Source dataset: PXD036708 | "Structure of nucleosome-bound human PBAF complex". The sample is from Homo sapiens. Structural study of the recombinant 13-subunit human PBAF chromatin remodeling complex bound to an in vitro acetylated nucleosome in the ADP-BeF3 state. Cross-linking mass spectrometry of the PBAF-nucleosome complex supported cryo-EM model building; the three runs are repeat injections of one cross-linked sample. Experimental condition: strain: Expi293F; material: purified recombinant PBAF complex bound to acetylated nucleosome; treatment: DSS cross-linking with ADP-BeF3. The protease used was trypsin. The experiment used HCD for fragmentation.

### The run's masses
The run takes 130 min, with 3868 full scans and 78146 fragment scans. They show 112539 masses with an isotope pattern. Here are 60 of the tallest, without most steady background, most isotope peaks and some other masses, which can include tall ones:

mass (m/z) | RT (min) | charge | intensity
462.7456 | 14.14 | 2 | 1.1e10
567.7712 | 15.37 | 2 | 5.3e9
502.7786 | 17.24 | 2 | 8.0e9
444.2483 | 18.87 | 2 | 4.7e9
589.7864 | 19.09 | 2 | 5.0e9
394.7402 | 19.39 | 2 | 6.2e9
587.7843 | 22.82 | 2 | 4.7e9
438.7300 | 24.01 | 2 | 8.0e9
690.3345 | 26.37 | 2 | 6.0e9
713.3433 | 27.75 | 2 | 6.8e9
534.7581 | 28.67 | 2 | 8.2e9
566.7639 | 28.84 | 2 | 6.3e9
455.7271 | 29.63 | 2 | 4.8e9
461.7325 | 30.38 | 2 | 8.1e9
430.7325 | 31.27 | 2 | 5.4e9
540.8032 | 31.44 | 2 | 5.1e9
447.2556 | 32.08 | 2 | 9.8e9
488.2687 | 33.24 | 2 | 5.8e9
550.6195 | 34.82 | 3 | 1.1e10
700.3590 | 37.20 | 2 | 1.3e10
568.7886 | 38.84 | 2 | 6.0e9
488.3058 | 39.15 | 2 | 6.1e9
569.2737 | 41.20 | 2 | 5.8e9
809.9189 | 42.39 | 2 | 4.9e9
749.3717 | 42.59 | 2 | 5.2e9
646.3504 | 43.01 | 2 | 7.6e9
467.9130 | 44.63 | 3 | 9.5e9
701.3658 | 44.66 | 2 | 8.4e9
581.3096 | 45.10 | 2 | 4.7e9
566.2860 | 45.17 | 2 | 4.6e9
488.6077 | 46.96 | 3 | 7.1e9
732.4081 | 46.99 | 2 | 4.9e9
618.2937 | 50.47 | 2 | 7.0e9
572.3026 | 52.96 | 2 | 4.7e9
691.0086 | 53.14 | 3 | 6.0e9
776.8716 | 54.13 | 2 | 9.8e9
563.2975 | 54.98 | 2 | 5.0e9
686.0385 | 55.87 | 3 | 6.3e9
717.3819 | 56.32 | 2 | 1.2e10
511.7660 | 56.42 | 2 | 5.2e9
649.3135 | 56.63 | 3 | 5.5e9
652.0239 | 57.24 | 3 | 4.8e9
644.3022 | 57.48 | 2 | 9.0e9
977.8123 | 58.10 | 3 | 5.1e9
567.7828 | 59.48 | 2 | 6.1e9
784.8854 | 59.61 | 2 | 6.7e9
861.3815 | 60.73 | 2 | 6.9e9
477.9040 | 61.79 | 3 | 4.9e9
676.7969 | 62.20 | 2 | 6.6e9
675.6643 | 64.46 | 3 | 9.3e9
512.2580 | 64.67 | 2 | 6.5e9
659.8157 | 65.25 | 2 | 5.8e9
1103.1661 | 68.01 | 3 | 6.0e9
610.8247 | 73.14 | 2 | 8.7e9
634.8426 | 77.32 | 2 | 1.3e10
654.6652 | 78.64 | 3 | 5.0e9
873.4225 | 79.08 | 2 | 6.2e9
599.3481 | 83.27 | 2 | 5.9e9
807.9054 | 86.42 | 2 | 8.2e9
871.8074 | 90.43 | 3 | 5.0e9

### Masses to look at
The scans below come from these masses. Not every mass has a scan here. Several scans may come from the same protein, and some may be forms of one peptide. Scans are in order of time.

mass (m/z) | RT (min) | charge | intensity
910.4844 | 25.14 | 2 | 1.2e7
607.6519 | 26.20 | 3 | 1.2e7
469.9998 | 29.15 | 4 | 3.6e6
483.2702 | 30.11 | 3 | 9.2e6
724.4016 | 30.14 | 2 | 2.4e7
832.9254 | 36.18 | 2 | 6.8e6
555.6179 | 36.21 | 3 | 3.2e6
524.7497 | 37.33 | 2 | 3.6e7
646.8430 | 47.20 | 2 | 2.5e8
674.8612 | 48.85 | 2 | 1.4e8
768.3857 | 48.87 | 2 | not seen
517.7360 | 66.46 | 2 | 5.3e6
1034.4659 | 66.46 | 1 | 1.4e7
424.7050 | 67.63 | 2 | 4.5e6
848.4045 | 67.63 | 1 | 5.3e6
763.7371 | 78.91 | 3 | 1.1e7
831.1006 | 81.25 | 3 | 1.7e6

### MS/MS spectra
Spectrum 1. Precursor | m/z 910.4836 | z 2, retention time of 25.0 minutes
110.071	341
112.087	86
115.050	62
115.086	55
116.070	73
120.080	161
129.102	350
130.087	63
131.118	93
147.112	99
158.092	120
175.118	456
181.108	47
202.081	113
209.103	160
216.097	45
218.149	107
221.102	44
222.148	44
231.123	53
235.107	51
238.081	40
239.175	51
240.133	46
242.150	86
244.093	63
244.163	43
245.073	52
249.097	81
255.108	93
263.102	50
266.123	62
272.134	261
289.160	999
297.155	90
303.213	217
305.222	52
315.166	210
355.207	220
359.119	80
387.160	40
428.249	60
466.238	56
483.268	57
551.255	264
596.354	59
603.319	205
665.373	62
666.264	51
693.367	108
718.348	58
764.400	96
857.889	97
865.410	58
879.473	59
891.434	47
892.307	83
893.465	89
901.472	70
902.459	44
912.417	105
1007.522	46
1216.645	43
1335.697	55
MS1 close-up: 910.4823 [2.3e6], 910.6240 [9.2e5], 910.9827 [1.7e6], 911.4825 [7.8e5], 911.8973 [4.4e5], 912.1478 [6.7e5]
Fragment ions: y1 +R at 175.118 | y2 +K at 303.213 | y7 at 879.473 | y8 +Q at 1007.522 | y11 +NTL at 1335.697 | b2 +LQ at 242.150 | y1-NH3 at 158.092 | parent-H2O^2 at 901.472 | immonium R-NH3 at 112.087 | immonium F at 120.080
ID: LQSGVNTLQGFKEDKR (probable)

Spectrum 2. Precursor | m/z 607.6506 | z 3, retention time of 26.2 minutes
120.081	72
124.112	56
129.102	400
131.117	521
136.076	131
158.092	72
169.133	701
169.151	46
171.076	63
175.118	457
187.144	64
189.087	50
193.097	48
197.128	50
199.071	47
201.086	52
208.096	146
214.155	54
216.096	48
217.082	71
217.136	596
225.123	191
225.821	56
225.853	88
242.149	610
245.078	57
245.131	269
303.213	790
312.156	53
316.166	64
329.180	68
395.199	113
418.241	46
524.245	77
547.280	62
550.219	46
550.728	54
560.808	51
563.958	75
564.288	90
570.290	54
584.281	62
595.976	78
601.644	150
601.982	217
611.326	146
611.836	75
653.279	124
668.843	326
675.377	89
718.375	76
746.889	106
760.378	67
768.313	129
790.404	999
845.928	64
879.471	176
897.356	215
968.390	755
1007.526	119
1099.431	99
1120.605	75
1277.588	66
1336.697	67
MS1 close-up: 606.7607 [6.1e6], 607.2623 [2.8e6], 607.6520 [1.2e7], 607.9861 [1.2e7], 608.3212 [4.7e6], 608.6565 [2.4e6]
Against scan 1, this peptide measures about 0.98 Da heavier. Recurring here: that scan's b2, y1, y2, y7 and y8.
Fragment ions: y1 +R at 175.118 | y2 +K at 303.213 | y3 +D at 418.241 | y4 +E at 547.280 | y5 +K at 675.377 | y7 +GF at 879.471 | y8 +Q at 1007.526 | y9 +L at 1120.605 | y9^2 at 560.808 | y10^2 +T at 611.326 | y11^2 +N[Deamidated] at 668.843 | y12^2 +V at 718.375 | y13^2 +G at 746.889 | y14^2 +S at 790.404 | b2 +LQ at 242.149 | b3 +S at 329.180 | y1-NH3 at 158.092 | y15-NH3^2 at 845.928 | b2-NH3 at 225.123 | b3-NH3 at 312.156 | a2 at 214.155 | parent-H2O^3 at 601.644 | parent-NH3^3 at 601.982 | internal-N[Deamidated]T-CO at 189.087 | internal-N[Deamidated]T-H2O at 199.071 | internal-QS at 216.096 | internal-N[Deamidated]T at 217.082 | internal-ED at 245.078 | immonium F at 120.081
ID: LQSGVN[Deamidated]TLQGFKEDKR (secure)

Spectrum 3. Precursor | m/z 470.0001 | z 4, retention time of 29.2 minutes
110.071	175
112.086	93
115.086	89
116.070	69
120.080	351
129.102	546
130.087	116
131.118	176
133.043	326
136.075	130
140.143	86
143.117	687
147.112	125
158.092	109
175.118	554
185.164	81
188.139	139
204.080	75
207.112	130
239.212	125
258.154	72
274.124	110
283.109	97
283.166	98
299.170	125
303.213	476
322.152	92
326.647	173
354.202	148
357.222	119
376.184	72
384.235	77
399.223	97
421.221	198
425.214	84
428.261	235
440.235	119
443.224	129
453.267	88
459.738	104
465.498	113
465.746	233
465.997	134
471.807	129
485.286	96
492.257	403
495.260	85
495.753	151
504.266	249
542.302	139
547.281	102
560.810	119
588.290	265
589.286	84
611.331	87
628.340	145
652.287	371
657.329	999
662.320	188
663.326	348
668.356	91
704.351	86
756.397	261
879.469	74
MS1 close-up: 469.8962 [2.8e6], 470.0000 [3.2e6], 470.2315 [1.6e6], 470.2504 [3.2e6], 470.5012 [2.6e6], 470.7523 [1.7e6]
Relative to scan 1, this peptide measures about 57.02 Da heavier. Recurring here: that scan's y1, y2 and y7. Shifted by that mass: that scan's b2 to 299.170.
Fragment ions: y1 +R at 175.118 | y2 +K at 303.213 | y4 +ED at 547.281 | y7 +GFK at 879.469 | y7^2 at 440.235 | y8^2 +Q at 504.266 | y9^2 +L at 560.810 | y10^2 +T at 611.331 | y11^2 +N at 668.356 | b2 +[Carbamidomethyl]-LQ at 299.170 | b4 +SG at 443.224 | y1-NH3 at 158.092 | y8-H2O^2 at 495.260 | y8-NH3^2 at 495.753 | b4-H2O at 425.214 | a1 at 143.117 | parent-H2O^4 at 465.498 | parent-NH3^4 at 465.746 | immonium R-NH3 at 112.086 | immonium F at 120.080 | parent-NH3^4+i at 465.997
ID: [Carbamidomethyl]-LQSGVNTLQGFKEDKR (favoured)

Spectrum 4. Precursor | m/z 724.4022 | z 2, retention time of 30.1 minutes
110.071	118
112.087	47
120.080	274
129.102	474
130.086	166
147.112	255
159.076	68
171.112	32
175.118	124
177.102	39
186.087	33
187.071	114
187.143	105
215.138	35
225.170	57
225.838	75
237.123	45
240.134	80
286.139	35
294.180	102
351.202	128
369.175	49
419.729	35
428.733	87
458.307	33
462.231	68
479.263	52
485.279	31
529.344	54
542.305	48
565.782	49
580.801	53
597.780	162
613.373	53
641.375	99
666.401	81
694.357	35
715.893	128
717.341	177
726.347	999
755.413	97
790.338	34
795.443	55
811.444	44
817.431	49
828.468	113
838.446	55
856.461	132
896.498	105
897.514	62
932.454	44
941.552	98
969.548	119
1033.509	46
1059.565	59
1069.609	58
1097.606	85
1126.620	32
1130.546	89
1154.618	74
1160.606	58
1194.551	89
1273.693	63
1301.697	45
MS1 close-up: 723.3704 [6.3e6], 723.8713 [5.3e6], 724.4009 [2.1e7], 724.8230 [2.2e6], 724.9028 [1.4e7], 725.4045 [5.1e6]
Fragment ions: y1 +K at 147.112 | y2 +F at 294.180 | y3 +G at 351.202 | y4 +Q at 479.263 | b4 at 485.279 | b5 +G at 542.305 | b6 +V at 641.375 | b7 +N at 755.413 | b8 +T at 856.461 | b8^2 at 428.733 | b9 +L at 969.548 | b10 +Q at 1097.606 | b11 +G at 1154.618 | b12 +F at 1301.697 | y1-H2O at 129.102 | y1-NH3 at 130.086 | y4-NH3 at 462.231 | y11-H2O at 1160.606 | y11-H2O^2 at 580.801 | y12-H2O at 1273.693 | b8-H2O at 838.446 | b8-H2O^2 at 419.729 | a6 at 613.373 | a8 at 828.468 | a9 at 941.552 | a10 at 1069.609 | parent-NH3^2 at 715.893 | immonium R-NH3 at 112.087 | immonium F at 120.080
ID: RLQSGVNTLQGFK (secure)

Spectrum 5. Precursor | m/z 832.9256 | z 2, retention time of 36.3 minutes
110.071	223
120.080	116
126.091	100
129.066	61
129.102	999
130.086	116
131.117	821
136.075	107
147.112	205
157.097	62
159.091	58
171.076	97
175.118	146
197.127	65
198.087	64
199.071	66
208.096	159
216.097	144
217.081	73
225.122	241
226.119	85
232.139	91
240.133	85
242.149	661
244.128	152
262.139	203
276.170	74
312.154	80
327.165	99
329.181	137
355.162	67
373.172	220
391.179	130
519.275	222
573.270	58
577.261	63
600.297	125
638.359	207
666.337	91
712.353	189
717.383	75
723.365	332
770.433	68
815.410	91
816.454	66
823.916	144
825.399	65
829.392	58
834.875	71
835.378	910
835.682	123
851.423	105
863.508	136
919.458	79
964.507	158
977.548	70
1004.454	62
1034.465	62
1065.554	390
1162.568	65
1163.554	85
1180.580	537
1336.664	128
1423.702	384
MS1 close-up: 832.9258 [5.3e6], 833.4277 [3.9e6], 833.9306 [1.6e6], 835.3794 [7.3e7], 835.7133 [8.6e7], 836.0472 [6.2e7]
Against scan 2, the neutral mass is about 156.09 Da lighter. Recurring here: that scan's b2 and b3. Shifted by that mass: scan 2's y4 to 391.179 (y3 here), y5 to 519.275 (y4 here), y7 to 723.365 (y6 here), y8 to 851.423 (y7 here), y9 to 964.507 (y8 here).
Fragment ions: y1 +K at 147.112 | y2 +D at 262.139 | y3 +E at 391.179 | y4 +K at 519.275 | y5 +F at 666.337 | y6 +G at 723.365 | y7 +Q at 851.423 | y8 +L at 964.507 | y9 +T at 1065.554 | y10 +N[Deamidated] at 1180.580 | y12 +GV at 1336.664 | y13 +S at 1423.702 | y13^2 at 712.353 | b2 +LQ at 242.149 | b3 +S at 329.181 | b6 +GVN[Deamidated] at 600.297 | y1-H2O at 129.102 | y1-NH3 at 130.086 | y2-H2O at 244.128 | y3-H2O at 373.172 | y10-H2O at 1162.568 | y10-NH3 at 1163.554 | b2-NH3 at 225.122 | b3-NH3 at 312.154 | parent-H2O^2 at 823.916 | internal-GV at 157.097 | internal-QS-H2O at 198.087 | internal-N[Deamidated]T-H2O at 199.071 | internal-QS at 216.097 | internal-N[Deamidated]T at 217.081 | internal-FK at 276.170 | immonium F at 120.080
ID: LQSGVN[Deamidated]TLQGFKEDK (secure)

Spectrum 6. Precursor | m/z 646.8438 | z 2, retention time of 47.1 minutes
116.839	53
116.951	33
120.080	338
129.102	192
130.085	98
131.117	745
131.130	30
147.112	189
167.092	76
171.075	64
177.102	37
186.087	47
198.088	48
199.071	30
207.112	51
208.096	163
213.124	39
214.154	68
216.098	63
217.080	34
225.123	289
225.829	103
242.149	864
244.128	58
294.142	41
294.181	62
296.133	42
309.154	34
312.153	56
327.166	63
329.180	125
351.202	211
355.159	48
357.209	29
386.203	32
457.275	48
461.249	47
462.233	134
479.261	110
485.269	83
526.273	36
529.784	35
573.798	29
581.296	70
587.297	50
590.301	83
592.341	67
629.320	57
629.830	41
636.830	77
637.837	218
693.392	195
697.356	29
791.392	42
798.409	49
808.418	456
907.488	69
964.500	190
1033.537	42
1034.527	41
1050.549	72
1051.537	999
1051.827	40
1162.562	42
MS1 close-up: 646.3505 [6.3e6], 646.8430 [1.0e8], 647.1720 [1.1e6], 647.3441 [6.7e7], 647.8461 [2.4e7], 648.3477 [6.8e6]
Relative to scan 5, this peptide measures about 372.16 Da lighter. Shared peaks include that scan's b2, b3 and y1. Shifted by that mass: scan 5's y5 to 294.181 (y2 here), y6 to 351.202 (y3 here), y7 to 479.261 (y4 here), y8 to 592.341 (y5 here), y9 to 693.392 (y6 here).
Fragment ions: y1 +K at 147.112 | y2 +F at 294.181 | y3 +G at 351.202 | y4 +Q at 479.261 | y5 +L at 592.341 | y6 +T at 693.392 | y7 +N[Deamidated] at 808.418 | y8 +V at 907.488 | y9 +G at 964.500 | y10 +S at 1051.537 | y10^2 at 526.273 | y11^2 +Q at 590.301 | b2 +LQ at 242.149 | b3 +S at 329.180 | b4 +G at 386.203 | b5 +V at 485.269 | y1-H2O at 129.102 | y1-NH3 at 130.085 | y4-H2O at 461.249 | y4-NH3 at 462.233 | y7-NH3 at 791.392 | y10-H2O at 1033.537 | y10-NH3 at 1034.527 | y11-NH3 at 1162.562 | y11-H2O^2 at 581.296 | b2-NH3 at 225.123 | b3-NH3 at 312.153 | a2 at 214.154 | a5 at 457.275 | parent-H2O^2 at 637.837 | internal-QG at 186.087 | internal-QS-H2O at 198.088 | internal-N[Deamidated]T-H2O at 199.071 | internal-QS at 216.098 | internal-N[Deamidated]T at 217.080 | internal-SGV at 244.128 | immonium F at 120.080
ID: LQSGVN[Deamidated]TLQGFK (secure)

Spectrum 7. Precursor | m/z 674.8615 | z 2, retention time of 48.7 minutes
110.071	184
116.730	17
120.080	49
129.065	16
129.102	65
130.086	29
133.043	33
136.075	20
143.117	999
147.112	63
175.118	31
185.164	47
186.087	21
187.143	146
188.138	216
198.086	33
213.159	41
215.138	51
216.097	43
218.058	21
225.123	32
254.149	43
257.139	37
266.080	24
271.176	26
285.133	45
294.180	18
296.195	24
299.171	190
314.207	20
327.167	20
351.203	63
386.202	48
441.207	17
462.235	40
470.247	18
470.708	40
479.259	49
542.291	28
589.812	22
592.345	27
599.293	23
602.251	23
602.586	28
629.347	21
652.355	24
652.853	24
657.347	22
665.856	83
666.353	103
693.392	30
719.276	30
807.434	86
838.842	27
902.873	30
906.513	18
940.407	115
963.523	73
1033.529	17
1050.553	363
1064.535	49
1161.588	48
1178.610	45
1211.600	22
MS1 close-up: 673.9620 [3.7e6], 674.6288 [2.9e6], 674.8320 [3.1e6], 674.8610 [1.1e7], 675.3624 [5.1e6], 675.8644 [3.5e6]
Compared with scan 6, this peptide measures about 56.04 Da heavier. Recurring here: scan 6's y1, y2, y3, y4, y5 and y6. Shifted by that mass: scan 6's y8 to 963.523 (y9 here).
Fragment ions: y1 +K at 147.112 | y2 +F at 294.180 | y3 +G at 351.203 | y4 +Q at 479.259 | y5 +L at 592.345 | y6 +T at 693.392 | y7 +N at 807.434 | y8 +V at 906.513 | y9 +G at 963.523 | y10 +S at 1050.553 | y11 +Q at 1178.610 | y11^2 at 589.812 | b2 +[Carbamidomethyl]-LQ at 299.171 | b3 +S at 386.202 | b5 +GV at 542.291 | y1-H2O at 129.102 | y1-NH3 at 130.086 | y4-NH3 at 462.235 | y10-NH3 at 1033.529 | y11-NH3 at 1161.588 | a1 at 143.117 | a2 at 271.176 | parent-H2O^2 at 665.856 | parent-NH3^2 at 666.353 | internal-QG at 186.087 | internal-TL-CO at 187.143 | internal-QS-H2O at 198.086 | internal-TL at 215.138 | internal-QS at 216.097 | immonium F at 120.080
ID: [Carbamidomethyl]-LQSGVNTLQGFK (probable)

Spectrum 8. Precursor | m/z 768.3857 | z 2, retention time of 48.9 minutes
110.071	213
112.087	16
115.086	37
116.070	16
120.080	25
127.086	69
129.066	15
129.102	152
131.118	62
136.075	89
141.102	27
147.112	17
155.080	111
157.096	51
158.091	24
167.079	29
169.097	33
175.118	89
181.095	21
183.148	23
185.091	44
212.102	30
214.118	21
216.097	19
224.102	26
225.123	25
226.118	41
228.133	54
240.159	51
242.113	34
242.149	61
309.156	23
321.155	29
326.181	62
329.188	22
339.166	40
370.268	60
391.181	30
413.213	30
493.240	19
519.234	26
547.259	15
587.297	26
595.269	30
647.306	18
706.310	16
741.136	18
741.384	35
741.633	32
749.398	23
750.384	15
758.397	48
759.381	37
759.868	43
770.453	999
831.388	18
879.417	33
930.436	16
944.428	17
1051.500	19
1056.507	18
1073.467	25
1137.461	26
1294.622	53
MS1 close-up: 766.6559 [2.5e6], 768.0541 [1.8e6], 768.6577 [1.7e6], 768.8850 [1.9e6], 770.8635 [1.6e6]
Relative to scan 1, this peptide measures about 284.20 Da lighter. Shared peaks include scan 1's b2. Moved by the same mass: that scan's y7 to 595.269 (y5 here), y11 to 1051.500 (y9 here).
Fragment ions: y3 +KED at 391.181 | y5 +GF at 595.269 | y9 at 1051.500 | y12 +SGV at 1294.622 | b2 +LQ at 242.149 | b2-NH3 at 225.123 | parent-H2O^2 at 759.381 | parent-NH3^2 at 759.868 | immonium F at 120.080
ID: LQSGVNTLQGFKED (favoured) or PSGPGPELSGPSTPQK (outside chance)
More than one peptide fits the precursor and some of the fragments.

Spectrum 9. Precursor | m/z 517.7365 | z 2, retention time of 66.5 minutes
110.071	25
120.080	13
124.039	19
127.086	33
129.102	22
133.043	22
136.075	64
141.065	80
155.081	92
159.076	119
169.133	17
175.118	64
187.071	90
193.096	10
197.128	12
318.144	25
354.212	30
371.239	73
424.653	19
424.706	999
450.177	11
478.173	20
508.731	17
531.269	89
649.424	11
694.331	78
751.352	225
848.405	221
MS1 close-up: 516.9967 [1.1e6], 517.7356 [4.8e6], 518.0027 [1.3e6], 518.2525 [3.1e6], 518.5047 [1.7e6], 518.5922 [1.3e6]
Fragment ions: y1 +R at 175.118 | y3 +PV at 371.239 | y4 +C[Carbamidomethyl] at 531.269 | y5 +Y at 694.331 | y6 +G at 751.352 | y7 +P at 848.405 | y7^2 at 424.706 | b2 +GE at 187.071 | y3-NH3 at 354.212 | a2 at 159.076 | parent-H2O^2 at 508.731 | internal-PG-CO at 127.086 | internal-PG at 155.081 | internal-PV-CO at 169.133 | internal-PV at 197.128 | internal-PGY at 318.144 | internal-PGYC[Carbamidomethyl] at 478.173 | immonium C(cam) at 133.043 | immonium Y at 136.075
ID: GEPGYC[Carbamidomethyl]PVR (secure)

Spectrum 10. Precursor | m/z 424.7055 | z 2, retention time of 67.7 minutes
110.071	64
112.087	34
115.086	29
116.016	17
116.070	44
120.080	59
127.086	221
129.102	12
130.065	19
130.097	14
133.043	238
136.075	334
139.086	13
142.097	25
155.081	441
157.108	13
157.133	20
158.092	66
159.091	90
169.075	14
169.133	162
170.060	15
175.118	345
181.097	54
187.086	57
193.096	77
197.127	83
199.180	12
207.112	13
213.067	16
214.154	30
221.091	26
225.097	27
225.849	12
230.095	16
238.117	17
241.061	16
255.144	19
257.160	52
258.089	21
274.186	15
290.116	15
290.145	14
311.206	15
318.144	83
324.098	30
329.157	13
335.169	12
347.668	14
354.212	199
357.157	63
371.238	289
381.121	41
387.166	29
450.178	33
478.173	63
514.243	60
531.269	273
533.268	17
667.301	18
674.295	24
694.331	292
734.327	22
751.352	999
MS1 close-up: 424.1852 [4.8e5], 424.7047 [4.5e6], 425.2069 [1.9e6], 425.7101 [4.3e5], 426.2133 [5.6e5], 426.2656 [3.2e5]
Against scan 9, this peptide measures about 186.06 Da lighter. The peaks in common include that scan's y1, y3, y4, y5 and y6.
Fragment ions: y1 +R at 175.118 | y2 +V at 274.186 | y3 +P at 371.238 | y4 +C[Carbamidomethyl] at 531.269 | y5 +Y at 694.331 | y5^2 at 347.668 | y6 +G at 751.352 | b2 +PG at 155.081 | b3 +Y at 318.144 | b4 +C[Carbamidomethyl] at 478.173 | b6 +PV at 674.295 | y1-H2O at 157.108 | y1-NH3 at 158.092 | y2-NH3 at 257.160 | y3-NH3 at 354.212 | y4-NH3 at 514.243 | y6-NH3 at 734.327 | a2 at 127.086 | a4 at 450.178 | internal-PV-CO at 169.133 | internal-GY-CO at 193.096 | internal-PV at 197.127 | internal-GY at 221.091 | internal-C[Carbamidomethyl]P-CO at 230.095 | internal-C[Carbamidomethyl]P at 258.089 | internal-YC[Carbamidomethyl] at 324.098 | internal-C[Carbamidomethyl]PV at 357.157 | internal-GYC[Carbamidomethyl] at 381.121 | immonium R-NH3 at 112.087 | immonium C(cam) at 133.043 | immonium Y at 136.075
ID: PGYC[Carbamidomethyl]PVR (secure)

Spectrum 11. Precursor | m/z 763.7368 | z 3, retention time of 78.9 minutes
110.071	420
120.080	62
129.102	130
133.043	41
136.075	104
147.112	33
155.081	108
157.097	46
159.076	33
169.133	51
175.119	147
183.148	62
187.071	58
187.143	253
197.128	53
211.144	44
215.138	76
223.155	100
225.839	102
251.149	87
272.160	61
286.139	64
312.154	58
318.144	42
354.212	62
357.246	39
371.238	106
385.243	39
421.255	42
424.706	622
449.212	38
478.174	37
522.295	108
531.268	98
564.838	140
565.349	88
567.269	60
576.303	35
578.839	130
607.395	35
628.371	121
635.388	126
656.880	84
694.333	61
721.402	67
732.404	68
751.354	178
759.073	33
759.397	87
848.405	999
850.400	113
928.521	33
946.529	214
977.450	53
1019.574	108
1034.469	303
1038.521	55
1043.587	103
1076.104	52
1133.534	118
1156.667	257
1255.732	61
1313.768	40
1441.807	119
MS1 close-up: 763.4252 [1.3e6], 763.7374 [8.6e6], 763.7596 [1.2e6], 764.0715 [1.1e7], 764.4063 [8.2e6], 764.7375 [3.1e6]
Compared with scan 9, this peptide measures about 1254.73 Da heavier. Recurring here: scan 9's y1, y3, y4, y5, y6, y7 and y7^2. Shifted by that mass: that scan's b2 to 1441.807 (b14 here).
Fragment ions: y1 +R at 175.119 | y3 +PV at 371.238 | y4 +C[Carbamidomethyl] at 531.268 | y5 +Y at 694.333 | y6 +G at 751.354 | y7 +P at 848.405 | y7^2 at 424.706 | y8 +E at 977.450 | y9 +G at 1034.469 | y10 +V at 1133.534 | y10^2 at 567.269 | b2 +TL at 215.138 | b3 +G at 272.160 | b4 +L at 385.243 | b6 +LH at 635.388 | b9 +PVD at 946.529 | b10 +P at 1043.587 | b10^2 at 522.295 | b11 +I at 1156.667 | b11^2 at 578.839 | b12 +V at 1255.732 | b12^2 at 628.371 | b13^2 +G at 656.880 | b14 +E at 1441.807 | b14^2 at 721.402 | y3-NH3 at 354.212 | b2-H2O at 197.128 | b9-H2O at 928.521 | a2 at 187.143 | a4 at 357.246 | a6 at 607.395 | internal-VG-CO at 129.102 | internal-PG at 155.081 | internal-VG at 157.097 | internal-GE-CO at 159.076 | internal-PI-CO at 183.148 | internal-GE at 187.071 | internal-PI at 211.144 | internal-LH-CO at 223.155 | internal-LH at 251.149 | internal-VGE at 286.139 | internal-PVD at 312.154 | internal-PGY at 318.144 | internal-GLLH at 421.255 | internal-HPVD at 449.212 | internal-PGYC[Carbamidomethyl] at 478.174 | immonium H at 110.071 | immonium C(cam) at 133.043 | immonium Y at 136.075
ID: TLGLLHPVDPIVGEPGYC[Carbamidomethyl]PVR (secure)

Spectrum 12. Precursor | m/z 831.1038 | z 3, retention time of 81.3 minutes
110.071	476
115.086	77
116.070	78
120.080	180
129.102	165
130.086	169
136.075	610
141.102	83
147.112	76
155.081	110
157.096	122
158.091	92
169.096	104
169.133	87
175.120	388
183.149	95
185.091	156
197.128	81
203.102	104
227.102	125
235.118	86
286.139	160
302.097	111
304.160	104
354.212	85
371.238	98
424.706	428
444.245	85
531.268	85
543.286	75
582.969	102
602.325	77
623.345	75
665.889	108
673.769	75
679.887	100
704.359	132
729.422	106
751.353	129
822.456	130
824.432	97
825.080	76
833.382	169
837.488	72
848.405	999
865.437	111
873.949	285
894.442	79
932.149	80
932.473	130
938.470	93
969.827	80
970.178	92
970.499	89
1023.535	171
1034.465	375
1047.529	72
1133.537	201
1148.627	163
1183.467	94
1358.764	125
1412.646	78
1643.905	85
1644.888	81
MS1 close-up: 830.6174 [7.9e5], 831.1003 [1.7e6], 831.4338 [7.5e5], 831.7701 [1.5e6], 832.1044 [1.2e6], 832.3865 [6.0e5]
Against scan 11, this peptide measures about 202.10 Da heavier. Shared peaks include scan 11's y1, y3, y4, y6, y7, y7^2, y9 and y10. Moved by the same mass, divided by the ion's charge: scan 11's b6 to 837.488 (b8 here), b9 to 1148.627 (b11 here), b10^2 to 623.345 (b12^2 here), b11 to 1358.764 (b13 here), b11^2 to 679.887 (b13^2 here).
Fragment ions: y1 +R at 175.120 | y3 +PV at 371.238 | y4 +C[Carbamidomethyl] at 531.268 | y6 +GY at 751.353 | y7 +P at 848.405 | y7^2 at 424.706 | y9 +GE at 1034.465 | y10 +V at 1133.537 | b2 +TT at 203.102 | b8 at 837.488 | b11 +PVD at 1148.627 | b12^2 +P at 623.345 | b13 +I at 1358.764 | b13^2 at 679.887 | b14^2 +V at 729.422 | b16 +GE at 1643.905 | b16^2 at 822.456 | y1-NH3 at 158.091 | y3-NH3 at 354.212 | b2-H2O at 185.091 | b3-H2O at 286.139 | internal-VG-CO at 129.102 | internal-PG at 155.081 | internal-VG at 157.096 | internal-PV-CO at 169.133 | internal-PV at 197.128 | internal-EP at 227.102 | internal-HP at 235.118 | immonium H at 110.071 | immonium Y at 136.075
ID: TTTLGLLHPVDPIVGEPGYC[Carbamidomethyl]PVR (secure)

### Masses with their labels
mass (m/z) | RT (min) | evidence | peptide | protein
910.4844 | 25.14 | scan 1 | LQSGVNTLQGFKEDKR | BRD7
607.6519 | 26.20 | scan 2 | LQSGVN[Deamidated]TLQGFKEDKR | BRD7
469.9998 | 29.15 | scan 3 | [Carbamidomethyl]-LQSGVNTLQGFKEDKR (uncertain) | BRD7, if the peptide is right
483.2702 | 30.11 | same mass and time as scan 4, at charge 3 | RLQSGVNTLQGFK | BRD7
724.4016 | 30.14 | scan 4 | RLQSGVNTLQGFK | BRD7
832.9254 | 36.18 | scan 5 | LQSGVN[Deamidated]TLQGFKEDK | BRD7
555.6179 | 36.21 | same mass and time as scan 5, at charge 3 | LQSGVN[Deamidated]TLQGFKEDK | BRD7
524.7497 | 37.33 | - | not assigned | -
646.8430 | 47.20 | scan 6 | LQSGVN[Deamidated]TLQGFK | BRD7
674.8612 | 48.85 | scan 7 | [Carbamidomethyl]-LQSGVNTLQGFK | BRD7
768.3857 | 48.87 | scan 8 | LQSGVNTLQGFKED (uncertain) | BRD7, if the peptide is right
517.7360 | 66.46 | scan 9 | GEPGYC[Carbamidomethyl]PVR | BRD7
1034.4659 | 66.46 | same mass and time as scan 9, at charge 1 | GEPGYC[Carbamidomethyl]PVR | BRD7
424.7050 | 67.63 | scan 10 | PGYC[Carbamidomethyl]PVR | BRD7
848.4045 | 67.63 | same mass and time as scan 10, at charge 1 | PGYC[Carbamidomethyl]PVR | BRD7
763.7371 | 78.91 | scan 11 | TLGLLHPVDPIVGEPGYC[Carbamidomethyl]PVR | BRD7
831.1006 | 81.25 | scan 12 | TTTLGLLHPVDPIVGEPGYC[Carbamidomethyl]PVR | BRD7

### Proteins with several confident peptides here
- Scans 1, 2, 4, 5, 6, 7, 9, 10, 11 and 12: 8 peptides of Bromodomain-containing protein 7 (BRD7, Q9NPI1). These scans cover residues 348-370 and 377-393 of its 651 residues. Scans 3 and 8 may belong here too.